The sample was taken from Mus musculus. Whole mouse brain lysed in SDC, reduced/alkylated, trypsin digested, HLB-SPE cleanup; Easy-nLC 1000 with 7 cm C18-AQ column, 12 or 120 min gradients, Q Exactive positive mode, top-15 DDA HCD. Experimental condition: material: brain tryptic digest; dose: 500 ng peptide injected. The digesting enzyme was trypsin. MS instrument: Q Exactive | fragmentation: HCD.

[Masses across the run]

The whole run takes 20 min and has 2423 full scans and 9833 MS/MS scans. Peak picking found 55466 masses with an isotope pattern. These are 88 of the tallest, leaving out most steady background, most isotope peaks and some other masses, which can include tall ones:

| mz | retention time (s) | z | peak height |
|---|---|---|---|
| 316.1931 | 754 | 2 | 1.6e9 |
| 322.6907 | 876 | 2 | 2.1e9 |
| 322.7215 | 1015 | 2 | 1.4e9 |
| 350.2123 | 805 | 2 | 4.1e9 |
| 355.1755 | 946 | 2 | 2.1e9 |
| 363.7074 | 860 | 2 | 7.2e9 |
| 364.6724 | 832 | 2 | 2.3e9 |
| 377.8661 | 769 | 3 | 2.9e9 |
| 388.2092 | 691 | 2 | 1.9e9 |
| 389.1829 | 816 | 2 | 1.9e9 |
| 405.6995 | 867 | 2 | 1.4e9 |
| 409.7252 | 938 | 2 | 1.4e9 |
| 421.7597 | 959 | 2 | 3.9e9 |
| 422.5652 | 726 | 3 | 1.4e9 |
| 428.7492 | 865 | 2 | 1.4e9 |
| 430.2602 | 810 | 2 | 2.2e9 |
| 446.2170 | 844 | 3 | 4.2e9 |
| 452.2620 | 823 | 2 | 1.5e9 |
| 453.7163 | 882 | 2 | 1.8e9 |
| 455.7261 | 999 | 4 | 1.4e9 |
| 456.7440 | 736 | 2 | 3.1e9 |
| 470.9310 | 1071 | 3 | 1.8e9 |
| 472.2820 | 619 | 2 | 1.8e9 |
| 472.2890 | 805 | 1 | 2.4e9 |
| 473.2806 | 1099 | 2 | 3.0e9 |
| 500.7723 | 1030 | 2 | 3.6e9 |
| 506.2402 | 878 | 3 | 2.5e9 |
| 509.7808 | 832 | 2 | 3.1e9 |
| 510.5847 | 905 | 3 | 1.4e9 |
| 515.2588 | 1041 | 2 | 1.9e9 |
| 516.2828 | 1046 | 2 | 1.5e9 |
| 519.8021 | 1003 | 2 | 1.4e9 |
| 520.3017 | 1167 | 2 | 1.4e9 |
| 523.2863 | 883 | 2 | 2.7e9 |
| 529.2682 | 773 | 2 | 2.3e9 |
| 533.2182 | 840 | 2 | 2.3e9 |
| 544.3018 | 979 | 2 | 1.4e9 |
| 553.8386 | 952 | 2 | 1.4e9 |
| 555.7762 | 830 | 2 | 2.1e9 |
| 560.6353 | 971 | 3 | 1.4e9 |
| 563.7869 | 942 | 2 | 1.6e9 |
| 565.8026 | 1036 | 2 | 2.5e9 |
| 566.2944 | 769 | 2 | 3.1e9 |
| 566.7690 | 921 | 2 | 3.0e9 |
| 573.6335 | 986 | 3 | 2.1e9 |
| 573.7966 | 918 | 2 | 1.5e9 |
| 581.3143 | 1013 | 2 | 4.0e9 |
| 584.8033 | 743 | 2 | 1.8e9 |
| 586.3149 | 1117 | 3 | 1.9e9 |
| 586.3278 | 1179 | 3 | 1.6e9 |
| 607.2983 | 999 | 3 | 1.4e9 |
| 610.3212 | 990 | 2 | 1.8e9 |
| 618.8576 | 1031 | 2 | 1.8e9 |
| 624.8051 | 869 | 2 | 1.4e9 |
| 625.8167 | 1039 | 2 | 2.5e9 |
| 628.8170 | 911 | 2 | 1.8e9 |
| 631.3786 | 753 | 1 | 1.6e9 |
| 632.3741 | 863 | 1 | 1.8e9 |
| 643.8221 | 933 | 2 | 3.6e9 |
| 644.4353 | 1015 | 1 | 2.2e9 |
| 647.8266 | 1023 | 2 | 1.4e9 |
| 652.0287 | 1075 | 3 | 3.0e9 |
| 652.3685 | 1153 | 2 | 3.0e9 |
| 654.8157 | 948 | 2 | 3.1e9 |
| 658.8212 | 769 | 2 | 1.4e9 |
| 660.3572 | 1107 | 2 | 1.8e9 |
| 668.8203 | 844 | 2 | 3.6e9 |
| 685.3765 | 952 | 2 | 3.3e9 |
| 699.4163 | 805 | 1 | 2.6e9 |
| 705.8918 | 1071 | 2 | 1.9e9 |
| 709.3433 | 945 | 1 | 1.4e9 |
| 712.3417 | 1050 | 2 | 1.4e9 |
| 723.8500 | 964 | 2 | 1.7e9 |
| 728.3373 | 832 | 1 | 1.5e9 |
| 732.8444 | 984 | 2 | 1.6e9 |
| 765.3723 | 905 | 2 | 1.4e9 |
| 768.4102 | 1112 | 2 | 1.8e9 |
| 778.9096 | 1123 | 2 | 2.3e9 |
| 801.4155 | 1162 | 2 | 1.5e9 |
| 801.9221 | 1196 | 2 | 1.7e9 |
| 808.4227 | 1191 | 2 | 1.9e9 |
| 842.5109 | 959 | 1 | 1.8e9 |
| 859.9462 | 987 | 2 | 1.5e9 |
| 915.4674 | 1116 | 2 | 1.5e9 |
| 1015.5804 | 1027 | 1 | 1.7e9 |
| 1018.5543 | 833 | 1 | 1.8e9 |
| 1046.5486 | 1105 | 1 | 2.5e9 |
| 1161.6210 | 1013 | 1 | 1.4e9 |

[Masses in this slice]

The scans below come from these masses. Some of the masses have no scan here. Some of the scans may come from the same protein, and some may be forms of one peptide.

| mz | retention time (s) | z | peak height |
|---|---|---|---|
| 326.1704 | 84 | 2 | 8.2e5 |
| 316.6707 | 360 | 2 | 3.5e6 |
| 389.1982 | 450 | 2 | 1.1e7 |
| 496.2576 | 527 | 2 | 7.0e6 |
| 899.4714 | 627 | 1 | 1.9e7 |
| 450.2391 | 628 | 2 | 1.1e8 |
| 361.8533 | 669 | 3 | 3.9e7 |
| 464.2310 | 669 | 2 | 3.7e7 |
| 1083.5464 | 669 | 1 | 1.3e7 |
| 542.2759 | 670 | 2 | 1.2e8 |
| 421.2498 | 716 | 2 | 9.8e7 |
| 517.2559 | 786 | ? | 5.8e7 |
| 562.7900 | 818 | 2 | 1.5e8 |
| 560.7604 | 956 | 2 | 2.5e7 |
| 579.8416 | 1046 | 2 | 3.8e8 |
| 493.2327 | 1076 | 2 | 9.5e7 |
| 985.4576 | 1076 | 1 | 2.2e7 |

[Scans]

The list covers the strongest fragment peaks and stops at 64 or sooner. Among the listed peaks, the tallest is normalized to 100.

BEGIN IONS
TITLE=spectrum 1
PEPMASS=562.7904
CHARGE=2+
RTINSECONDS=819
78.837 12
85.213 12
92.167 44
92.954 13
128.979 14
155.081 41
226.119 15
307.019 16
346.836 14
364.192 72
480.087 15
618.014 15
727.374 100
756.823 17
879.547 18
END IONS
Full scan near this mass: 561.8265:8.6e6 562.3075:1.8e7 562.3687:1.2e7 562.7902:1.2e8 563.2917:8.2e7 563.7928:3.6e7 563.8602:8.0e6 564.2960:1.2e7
First choice: no reliable match

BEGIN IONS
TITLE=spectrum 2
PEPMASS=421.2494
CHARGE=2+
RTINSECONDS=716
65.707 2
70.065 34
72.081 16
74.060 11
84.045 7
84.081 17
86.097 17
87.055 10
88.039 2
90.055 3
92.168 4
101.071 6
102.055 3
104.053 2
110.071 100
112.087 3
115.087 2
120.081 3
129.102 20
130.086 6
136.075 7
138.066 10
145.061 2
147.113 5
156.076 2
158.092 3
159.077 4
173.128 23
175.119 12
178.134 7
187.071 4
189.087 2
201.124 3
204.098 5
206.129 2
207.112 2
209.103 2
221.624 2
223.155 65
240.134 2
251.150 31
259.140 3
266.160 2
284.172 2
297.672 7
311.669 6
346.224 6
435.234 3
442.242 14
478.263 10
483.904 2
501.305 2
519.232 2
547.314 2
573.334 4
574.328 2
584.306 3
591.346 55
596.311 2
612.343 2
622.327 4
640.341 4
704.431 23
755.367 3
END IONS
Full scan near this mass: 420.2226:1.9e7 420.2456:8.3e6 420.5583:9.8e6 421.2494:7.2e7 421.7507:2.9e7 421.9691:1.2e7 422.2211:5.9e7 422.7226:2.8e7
First choice: HIITTTR
Reliability: highly likely, 95%
Protein: 3'(2'),5'-bisphosphate nucleotidase 1 (Bpnt1, Q9Z0S1)
Assigned peaks: 74.060 immonium T; 86.097 immonium L/I; 110.071 immonium H; 112.087 immonium R-NH3; 158.092 y1-NH3; 175.119 y1; 223.155 a2; 251.150 b2; 259.140 y2-NH3; 346.224 b3-H2O; 478.263 y4; 573.334 y5-H2O; 591.346 y5; 704.431 y6

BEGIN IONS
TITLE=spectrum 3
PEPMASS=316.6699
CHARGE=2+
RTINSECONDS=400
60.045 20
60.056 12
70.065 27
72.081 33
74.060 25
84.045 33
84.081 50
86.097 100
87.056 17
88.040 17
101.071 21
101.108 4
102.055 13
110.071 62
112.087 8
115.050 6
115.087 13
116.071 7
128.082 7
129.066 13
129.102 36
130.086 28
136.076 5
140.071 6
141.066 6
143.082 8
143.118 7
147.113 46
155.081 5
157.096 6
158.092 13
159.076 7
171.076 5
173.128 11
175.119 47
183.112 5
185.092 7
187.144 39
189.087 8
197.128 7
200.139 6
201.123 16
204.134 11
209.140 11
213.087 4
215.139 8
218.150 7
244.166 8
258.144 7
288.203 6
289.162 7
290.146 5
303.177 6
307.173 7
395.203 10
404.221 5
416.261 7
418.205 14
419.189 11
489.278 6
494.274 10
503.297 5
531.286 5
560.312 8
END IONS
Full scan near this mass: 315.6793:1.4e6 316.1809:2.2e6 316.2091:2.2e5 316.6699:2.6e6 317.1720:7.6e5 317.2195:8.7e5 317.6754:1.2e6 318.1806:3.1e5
First choice: no confident match

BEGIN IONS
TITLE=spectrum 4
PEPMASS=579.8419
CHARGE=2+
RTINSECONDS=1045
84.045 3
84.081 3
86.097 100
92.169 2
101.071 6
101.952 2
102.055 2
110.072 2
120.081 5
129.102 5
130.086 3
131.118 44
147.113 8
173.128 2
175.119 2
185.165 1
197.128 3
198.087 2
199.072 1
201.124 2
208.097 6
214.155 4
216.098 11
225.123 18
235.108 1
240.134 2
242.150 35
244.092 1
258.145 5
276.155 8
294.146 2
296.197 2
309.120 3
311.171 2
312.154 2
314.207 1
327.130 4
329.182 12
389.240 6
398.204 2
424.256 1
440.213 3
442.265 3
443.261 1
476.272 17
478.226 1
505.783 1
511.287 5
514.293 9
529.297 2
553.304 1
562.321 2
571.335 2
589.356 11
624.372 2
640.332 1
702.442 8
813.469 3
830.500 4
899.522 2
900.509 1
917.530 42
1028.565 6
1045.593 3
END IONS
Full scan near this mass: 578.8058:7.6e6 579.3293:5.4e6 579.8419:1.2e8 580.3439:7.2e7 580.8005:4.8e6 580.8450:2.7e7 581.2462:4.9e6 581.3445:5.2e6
First choice: LQSQLLSIEK
Reliability: about even, 50%
Alternatives: LQSQLLSLEK, about even, 50%
I/L variants: identical fragment masses.
Protein: Dynamin-1 (Dnm1, P39053) (or a close relative)
Assigned peaks (best match): 84.045 immonium E-H2O; 84.081 immonium K-NH3; 86.097 immonium L/I; 101.071 immonium Q; 102.055 immonium E; 129.102 y1-H2O; 130.086 y1-NH3; 147.113 y1; 173.128 int(LS-CO); 198.087 int(QS-H2O); 201.124 int(LS); 214.155 a2; 216.098 int(QS); 225.123 b2-NH3; 242.150 b2; 258.145 y2-H2O; 276.155 y2; 296.197 int(LLS-H2O); 311.171 b3-H2O; 312.154 b3-NH3; 314.207 int(LLS); 329.182 b3; 389.240 y3; 440.213 b4-NH3; 442.265 int(SQLL); 476.272 y4; 514.293 y9-H2O^2; 553.304 b5-NH3; 589.356 y5; 702.442 y6; 813.469 y7-NH3; 830.500 y7; 899.522 y8-H2O; 900.509 y8-NH3; 917.530 y8; 1028.565 y9-NH3; 1045.593 y9

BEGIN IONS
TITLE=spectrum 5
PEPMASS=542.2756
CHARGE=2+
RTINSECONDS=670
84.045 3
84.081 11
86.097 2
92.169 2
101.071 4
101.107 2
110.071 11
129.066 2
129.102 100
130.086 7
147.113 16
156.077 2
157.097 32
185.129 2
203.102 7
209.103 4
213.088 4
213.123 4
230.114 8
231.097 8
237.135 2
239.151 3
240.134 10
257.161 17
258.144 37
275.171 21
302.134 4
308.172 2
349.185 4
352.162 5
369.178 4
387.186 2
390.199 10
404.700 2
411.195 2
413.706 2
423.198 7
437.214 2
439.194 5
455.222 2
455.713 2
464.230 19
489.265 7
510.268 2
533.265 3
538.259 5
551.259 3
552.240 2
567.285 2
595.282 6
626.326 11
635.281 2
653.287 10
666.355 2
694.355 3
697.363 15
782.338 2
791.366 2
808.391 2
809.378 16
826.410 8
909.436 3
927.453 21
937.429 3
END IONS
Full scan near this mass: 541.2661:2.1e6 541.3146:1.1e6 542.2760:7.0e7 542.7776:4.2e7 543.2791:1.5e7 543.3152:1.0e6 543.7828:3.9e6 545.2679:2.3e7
First choice: GVTEAHVDQK
Reliability: almost certain, 99%
Protein: Glutamine amidotransferase-like class 1 domain-containing protein 3, mitochondrial (Gatd3, Q9D172)
Assigned peaks: 84.045 immonium E-H2O; 84.081 immonium K-NH3; 101.071 immonium Q; 101.107 immonium K; 110.071 immonium H; 129.102 a2; 130.086 y1-NH3; 147.113 y1; 157.097 b2; 203.102 int(TE-CO); 209.103 int(AH); 213.088 int(TE-H2O); 231.097 int(TE); 237.135 int(HV); 240.134 b3-H2O; 257.161 y2-H2O; 258.144 b3; 275.171 y2; 302.134 int(TEA); 308.172 int(AHV); 349.185 y6^2; 352.162 int(HVD); 369.178 b4-H2O; 387.186 b4; 390.199 y3; 404.700 y7-H2O^2; 413.706 y7^2; 423.198 int(AHVD); 437.214 int(EAHV); 439.194 int(TEAH); 455.222 y8-H2O^2; 455.713 y8-NH3^2; 464.230 y8^2; 489.265 y4; 533.265 precursor-H2O^2; 567.285 a6; 595.282 b6; 626.326 y5; 666.355 a7; 694.355 b7; 697.363 y6; 791.366 b8-H2O; 808.391 y7-H2O; 809.378 b8; 826.410 y7; 909.436 y8-H2O; 927.453 y8; 937.429 b9

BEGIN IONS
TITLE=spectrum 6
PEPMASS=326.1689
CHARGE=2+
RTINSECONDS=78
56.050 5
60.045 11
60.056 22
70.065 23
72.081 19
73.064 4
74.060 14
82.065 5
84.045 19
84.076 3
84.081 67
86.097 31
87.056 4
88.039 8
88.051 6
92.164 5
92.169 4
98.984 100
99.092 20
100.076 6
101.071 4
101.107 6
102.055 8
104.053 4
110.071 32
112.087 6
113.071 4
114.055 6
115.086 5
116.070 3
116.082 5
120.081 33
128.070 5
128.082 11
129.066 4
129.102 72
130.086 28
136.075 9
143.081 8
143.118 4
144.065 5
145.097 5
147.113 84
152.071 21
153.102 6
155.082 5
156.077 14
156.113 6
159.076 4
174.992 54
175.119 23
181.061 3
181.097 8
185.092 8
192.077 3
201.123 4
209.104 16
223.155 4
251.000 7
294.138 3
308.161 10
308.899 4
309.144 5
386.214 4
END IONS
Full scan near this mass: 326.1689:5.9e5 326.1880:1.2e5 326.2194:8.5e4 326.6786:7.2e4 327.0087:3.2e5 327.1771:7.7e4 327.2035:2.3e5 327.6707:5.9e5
First choice: none found

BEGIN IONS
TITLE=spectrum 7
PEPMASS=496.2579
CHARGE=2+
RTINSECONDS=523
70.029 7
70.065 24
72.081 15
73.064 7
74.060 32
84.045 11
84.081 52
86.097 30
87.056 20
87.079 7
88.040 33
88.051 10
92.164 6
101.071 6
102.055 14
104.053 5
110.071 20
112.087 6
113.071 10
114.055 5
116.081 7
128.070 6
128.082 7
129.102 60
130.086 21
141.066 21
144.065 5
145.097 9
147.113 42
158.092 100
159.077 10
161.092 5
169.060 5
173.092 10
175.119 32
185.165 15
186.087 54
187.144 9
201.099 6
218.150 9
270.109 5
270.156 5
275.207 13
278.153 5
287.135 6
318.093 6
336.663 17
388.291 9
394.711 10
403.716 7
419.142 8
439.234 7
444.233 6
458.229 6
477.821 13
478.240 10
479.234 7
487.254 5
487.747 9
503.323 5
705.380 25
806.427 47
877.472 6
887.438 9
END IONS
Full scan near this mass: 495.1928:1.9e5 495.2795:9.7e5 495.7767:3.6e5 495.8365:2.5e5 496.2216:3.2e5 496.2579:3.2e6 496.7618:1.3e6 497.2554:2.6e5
First choice: NATSDDIKK
Reliability: almost certain, 99%
Protein: DnaJ homolog subfamily C member 5 (Dnajc5, P60904)
Assigned peaks: 74.060 immonium T; 84.081 immonium K-NH3; 86.097 immonium L/I; 87.056 a1; 88.040 immonium D; 129.102 y1-H2O; 130.086 y1-NH3; 145.097 int(AT-CO); 147.113 y1; 158.092 a2; 169.060 b2-NH3; 173.092 int(AT); 186.087 b2; 270.109 b3-NH3; 275.207 y2; 287.135 b3; 318.093 int(SDD); 388.291 y3; 394.711 y7-H2O^2; 403.716 y7^2; 419.142 int(TSDD); 439.234 y8^2; 487.254 precursor-H2O^2; 487.747 precursor-NH3^2; 503.323 y4; 705.380 y6; 806.427 y7

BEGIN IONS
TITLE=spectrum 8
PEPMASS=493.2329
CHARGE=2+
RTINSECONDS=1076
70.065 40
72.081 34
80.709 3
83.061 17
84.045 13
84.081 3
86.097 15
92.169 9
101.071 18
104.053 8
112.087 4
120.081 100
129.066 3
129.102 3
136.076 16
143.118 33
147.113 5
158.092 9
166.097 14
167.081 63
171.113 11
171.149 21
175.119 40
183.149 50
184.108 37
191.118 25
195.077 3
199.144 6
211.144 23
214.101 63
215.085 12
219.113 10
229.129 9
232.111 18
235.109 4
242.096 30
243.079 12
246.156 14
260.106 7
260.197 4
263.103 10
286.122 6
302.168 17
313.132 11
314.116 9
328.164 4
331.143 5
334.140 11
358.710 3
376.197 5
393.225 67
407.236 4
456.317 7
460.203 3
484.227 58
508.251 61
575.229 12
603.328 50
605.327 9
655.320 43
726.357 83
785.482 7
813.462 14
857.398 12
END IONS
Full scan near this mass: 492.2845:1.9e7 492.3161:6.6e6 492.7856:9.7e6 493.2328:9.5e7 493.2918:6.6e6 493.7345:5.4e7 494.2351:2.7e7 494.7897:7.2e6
First choice: QMAFDFAR
Reliability: almost certain, 99%
Protein: Clathrin coat assembly protein AP180 (Snap91, Q61548)
Assigned peaks: 84.045 immonium Q-NH3; 101.071 a1; 104.053 immonium M; 112.087 immonium R-NH3; 120.081 immonium F; 158.092 y1-NH3; 175.119 y1; 191.118 int(AF-CO); 219.113 int(AF); 229.129 y2-NH3; 232.111 a2; 235.109 int(FD-CO); 242.096 b2-H2O; 243.079 b2-NH3; 246.156 y2; 260.106 b2; 263.103 int(FD); 313.132 b3-H2O; 314.116 b3-NH3; 328.164 y5^2; 331.143 b3; 334.140 int(AFD); 376.197 y3-NH3; 393.225 y3; 460.203 b4-H2O; 484.227 precursor-H2O^2; 508.251 y4; 575.229 b5-H2O; 655.320 y5; 726.357 y6; 857.398 y7

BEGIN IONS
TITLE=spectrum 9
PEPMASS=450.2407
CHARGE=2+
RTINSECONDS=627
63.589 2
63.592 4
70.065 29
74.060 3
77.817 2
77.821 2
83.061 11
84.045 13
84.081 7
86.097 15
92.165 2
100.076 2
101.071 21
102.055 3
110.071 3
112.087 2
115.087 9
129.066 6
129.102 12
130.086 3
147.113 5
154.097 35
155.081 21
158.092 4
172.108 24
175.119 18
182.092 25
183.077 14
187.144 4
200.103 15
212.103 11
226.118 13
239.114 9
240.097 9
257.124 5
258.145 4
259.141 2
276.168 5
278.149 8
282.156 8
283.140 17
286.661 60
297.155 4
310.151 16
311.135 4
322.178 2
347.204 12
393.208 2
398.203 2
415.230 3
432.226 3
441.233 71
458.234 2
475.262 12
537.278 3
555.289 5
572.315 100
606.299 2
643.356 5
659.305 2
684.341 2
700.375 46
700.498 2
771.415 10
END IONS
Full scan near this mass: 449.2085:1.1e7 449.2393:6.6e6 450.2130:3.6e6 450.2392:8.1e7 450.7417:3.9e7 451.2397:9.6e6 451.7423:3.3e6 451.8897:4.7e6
First choice: QAGAPQATR
Reliability: almost certain, 99%
Protein: Synapsin-1 (Syn1, O88935)
Assigned peaks: 70.065 immonium P; 74.060 immonium T; 84.045 immonium Q-NH3; 101.071 a1; 112.087 immonium R-NH3; 129.066 int(AG); 158.092 y1-NH3; 172.108 a2; 175.119 y1; 182.092 b2-H2O; 183.077 b2-NH3; 200.103 b2; 226.118 int(PQ); 239.114 b3-H2O; 240.097 b3-NH3; 257.124 b3; 259.141 y2-NH3; 276.168 y2; 278.149 y5-NH3^2; 286.661 y5^2; 297.155 int(APQ); 310.151 b4-H2O; 311.135 b4-NH3; 322.178 y6^2; 347.204 y3; 398.203 int(PQAT); 441.233 precursor-H2O^2; 458.234 y4-NH3; 475.262 y4; 555.289 y5-NH3; 572.315 y5; 606.299 b7-H2O; 643.356 y6; 700.375 y7; 771.415 y8

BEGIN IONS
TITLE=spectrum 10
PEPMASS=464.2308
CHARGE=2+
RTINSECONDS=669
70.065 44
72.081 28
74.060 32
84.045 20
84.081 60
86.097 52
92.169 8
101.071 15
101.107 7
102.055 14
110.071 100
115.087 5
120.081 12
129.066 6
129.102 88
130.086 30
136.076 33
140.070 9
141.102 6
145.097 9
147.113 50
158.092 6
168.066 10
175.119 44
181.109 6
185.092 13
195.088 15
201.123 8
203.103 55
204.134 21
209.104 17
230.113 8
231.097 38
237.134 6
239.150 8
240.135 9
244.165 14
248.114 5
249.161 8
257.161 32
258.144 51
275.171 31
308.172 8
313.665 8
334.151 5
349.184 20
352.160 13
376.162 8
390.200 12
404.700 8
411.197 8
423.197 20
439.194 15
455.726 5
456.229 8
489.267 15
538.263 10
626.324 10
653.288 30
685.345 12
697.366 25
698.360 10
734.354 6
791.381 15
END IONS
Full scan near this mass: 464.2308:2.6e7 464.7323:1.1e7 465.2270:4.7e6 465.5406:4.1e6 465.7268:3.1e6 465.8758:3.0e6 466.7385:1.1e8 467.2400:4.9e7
Relative to scan 5, this peptide measures about 156.09 Da lighter. The two peak together, so the shorter may have broken off the longer in the ion source. Recurring here: scan 5's y1, y2, y3, y4, y5, y6 and y6^2. Shifted by that mass: that scan's b4 to 231.097 (b2 here), b6 to 439.194 (b4 here), b7 to 538.263 (b5 here), b8 to 653.288 (b6 here).
First choice: TEAHVDQK
Reliability: almost certain, 99%
Protein: Glutamine amidotransferase-like class 1 domain-containing protein 3, mitochondrial (Gatd3, Q9D172)
Assigned peaks: 72.081 immonium V; 74.060 a1; 84.045 immonium E-H2O; 84.081 immonium K-NH3; 101.071 immonium Q; 101.107 immonium K; 102.055 immonium E; 110.071 immonium H; 129.102 y1-H2O; 130.086 y1-NH3; 147.113 y1; 181.109 int(AH-CO); 203.103 a2; 209.104 int(AH); 231.097 b2; 237.134 int(HV); 257.161 y2-H2O; 258.144 y2-NH3; 275.171 y2; 308.172 int(AHV); 313.665 y5^2; 349.184 y6^2; 352.160 int(HVD); 390.200 y3; 404.700 y7-H2O^2; 411.197 a4; 423.197 int(AHVD); 439.194 b4; 489.267 y4; 538.263 b5; 626.324 y5; 653.288 b6; 697.366 y6

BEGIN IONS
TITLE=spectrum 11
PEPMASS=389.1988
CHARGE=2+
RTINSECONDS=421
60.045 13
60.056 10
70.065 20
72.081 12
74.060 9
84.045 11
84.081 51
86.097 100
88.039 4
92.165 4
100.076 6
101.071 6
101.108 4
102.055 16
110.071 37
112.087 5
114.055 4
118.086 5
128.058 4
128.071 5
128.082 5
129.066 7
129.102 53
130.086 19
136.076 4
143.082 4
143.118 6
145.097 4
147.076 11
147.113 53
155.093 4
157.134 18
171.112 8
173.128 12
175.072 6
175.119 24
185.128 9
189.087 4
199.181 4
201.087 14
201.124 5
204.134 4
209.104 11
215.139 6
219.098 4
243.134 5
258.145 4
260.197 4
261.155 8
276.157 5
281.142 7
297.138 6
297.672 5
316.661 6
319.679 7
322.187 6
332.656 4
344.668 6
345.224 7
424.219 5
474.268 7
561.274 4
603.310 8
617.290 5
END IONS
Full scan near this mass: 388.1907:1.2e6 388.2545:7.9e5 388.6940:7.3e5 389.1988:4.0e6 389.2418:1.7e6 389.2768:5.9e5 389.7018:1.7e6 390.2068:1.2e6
First choice: unknown

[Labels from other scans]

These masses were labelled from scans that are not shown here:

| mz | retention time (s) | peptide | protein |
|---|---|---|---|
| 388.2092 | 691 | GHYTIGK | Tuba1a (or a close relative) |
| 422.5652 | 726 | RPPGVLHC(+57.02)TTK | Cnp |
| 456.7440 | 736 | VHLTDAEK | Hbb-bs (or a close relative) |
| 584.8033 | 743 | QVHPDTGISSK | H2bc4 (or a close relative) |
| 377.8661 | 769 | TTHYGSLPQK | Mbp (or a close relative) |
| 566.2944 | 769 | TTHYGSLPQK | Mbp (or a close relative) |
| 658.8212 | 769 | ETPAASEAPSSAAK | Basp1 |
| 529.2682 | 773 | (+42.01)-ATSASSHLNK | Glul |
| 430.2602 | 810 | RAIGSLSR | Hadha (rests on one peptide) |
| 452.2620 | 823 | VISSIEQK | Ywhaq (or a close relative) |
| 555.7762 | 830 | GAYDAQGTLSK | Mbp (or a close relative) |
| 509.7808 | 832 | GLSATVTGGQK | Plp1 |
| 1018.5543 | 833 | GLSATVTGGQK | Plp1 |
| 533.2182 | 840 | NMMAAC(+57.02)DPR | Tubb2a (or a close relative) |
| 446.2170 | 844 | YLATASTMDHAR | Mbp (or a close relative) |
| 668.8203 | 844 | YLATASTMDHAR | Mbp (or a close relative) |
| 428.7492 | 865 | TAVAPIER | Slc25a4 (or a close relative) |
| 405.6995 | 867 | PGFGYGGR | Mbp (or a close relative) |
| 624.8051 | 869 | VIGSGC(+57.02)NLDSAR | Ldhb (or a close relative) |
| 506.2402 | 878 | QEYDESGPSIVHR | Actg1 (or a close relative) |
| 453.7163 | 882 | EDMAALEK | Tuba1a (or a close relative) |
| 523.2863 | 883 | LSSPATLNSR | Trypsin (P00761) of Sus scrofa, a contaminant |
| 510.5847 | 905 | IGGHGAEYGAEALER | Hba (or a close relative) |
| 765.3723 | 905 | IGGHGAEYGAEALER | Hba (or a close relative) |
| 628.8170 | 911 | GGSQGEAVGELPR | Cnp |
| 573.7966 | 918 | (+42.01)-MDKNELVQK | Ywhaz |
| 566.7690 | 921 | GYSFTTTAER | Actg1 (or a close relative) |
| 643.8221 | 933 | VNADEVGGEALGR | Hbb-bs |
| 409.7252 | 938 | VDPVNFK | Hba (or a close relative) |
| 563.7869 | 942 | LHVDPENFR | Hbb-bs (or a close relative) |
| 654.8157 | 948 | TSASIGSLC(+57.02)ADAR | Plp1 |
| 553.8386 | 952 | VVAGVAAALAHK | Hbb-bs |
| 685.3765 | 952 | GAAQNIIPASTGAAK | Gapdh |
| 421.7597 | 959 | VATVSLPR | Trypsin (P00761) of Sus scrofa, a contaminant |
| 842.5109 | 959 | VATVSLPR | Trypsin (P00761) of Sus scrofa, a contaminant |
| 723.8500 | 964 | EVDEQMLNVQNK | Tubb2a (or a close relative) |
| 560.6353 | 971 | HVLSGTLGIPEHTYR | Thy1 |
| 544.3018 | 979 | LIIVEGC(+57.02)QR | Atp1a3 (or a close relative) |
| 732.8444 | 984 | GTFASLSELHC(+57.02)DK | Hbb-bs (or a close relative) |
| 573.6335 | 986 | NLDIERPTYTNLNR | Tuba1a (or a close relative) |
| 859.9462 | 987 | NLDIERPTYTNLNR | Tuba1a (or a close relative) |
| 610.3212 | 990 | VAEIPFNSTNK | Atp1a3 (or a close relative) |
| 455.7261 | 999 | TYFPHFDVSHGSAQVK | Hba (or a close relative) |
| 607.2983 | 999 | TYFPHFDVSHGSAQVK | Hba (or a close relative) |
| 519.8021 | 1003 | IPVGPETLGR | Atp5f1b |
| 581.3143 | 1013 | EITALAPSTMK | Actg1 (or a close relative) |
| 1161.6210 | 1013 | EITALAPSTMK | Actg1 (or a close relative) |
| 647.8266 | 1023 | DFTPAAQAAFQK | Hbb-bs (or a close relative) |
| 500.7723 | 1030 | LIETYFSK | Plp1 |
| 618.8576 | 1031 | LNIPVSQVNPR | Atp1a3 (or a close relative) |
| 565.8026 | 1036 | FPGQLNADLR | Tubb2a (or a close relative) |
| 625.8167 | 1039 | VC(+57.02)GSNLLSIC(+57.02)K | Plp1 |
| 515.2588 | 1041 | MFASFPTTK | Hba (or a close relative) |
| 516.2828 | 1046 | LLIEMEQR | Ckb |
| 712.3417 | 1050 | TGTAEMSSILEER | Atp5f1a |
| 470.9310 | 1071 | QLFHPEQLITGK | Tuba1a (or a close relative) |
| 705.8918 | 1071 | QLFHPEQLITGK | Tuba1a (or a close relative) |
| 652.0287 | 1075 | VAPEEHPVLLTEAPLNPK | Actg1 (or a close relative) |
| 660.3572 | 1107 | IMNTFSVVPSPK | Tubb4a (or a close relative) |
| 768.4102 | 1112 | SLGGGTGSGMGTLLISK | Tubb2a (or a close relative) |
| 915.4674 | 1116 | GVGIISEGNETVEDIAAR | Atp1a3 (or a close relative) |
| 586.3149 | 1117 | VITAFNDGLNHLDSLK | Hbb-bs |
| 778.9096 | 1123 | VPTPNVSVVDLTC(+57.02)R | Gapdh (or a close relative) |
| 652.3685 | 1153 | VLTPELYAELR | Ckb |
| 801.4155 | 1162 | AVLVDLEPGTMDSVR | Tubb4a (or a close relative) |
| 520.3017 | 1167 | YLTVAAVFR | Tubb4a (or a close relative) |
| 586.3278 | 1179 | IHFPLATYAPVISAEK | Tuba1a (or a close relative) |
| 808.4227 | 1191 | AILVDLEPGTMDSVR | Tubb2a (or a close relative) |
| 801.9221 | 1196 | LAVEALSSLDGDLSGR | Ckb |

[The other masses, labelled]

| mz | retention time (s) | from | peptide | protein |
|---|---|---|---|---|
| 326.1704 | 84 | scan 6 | no label | - |
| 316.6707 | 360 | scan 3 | no label | - |
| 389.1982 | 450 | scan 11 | no label | - |
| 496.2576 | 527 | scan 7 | NATSDDIKK | Dnajc5 |
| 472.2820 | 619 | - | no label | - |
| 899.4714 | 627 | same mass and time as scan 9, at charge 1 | QAGAPQATR | Syn1 |
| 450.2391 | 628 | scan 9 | QAGAPQATR | Syn1 |
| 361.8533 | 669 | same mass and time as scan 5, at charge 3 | GVTEAHVDQK | Gatd3 |
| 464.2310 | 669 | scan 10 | TEAHVDQK | Gatd3 |
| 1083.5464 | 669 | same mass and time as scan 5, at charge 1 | GVTEAHVDQK | Gatd3 |
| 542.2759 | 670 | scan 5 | GVTEAHVDQK | Gatd3 |
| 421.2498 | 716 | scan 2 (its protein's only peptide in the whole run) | HIITTTR | Bpnt1 (rests on one peptide) |
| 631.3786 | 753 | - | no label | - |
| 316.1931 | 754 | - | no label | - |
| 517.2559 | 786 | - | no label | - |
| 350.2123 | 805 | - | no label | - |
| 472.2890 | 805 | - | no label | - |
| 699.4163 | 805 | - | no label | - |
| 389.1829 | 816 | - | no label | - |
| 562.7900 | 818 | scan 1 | no label | - |
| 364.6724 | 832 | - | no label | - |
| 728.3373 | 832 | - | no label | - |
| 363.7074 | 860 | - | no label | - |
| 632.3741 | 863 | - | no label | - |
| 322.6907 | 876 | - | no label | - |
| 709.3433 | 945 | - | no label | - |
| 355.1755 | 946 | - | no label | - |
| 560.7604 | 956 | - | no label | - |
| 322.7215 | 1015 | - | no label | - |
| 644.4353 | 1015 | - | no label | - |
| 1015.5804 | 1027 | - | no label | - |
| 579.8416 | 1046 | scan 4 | LQSQLLSIEK (I or L uncertain) | Dnm1 (or a close relative) |
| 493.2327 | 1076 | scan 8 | QMAFDFAR | Snap91 |
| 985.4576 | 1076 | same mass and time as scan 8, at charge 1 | QMAFDFAR | Snap91 |
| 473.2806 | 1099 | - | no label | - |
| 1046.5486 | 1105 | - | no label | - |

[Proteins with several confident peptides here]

- Scans 5 and 10: 2 peptides of Glutamine amidotransferase-like class 1 domain-containing protein 3, mitochondrial (Gatd3, Q9D172). These scans cover residues 222-231 of its 266 residues.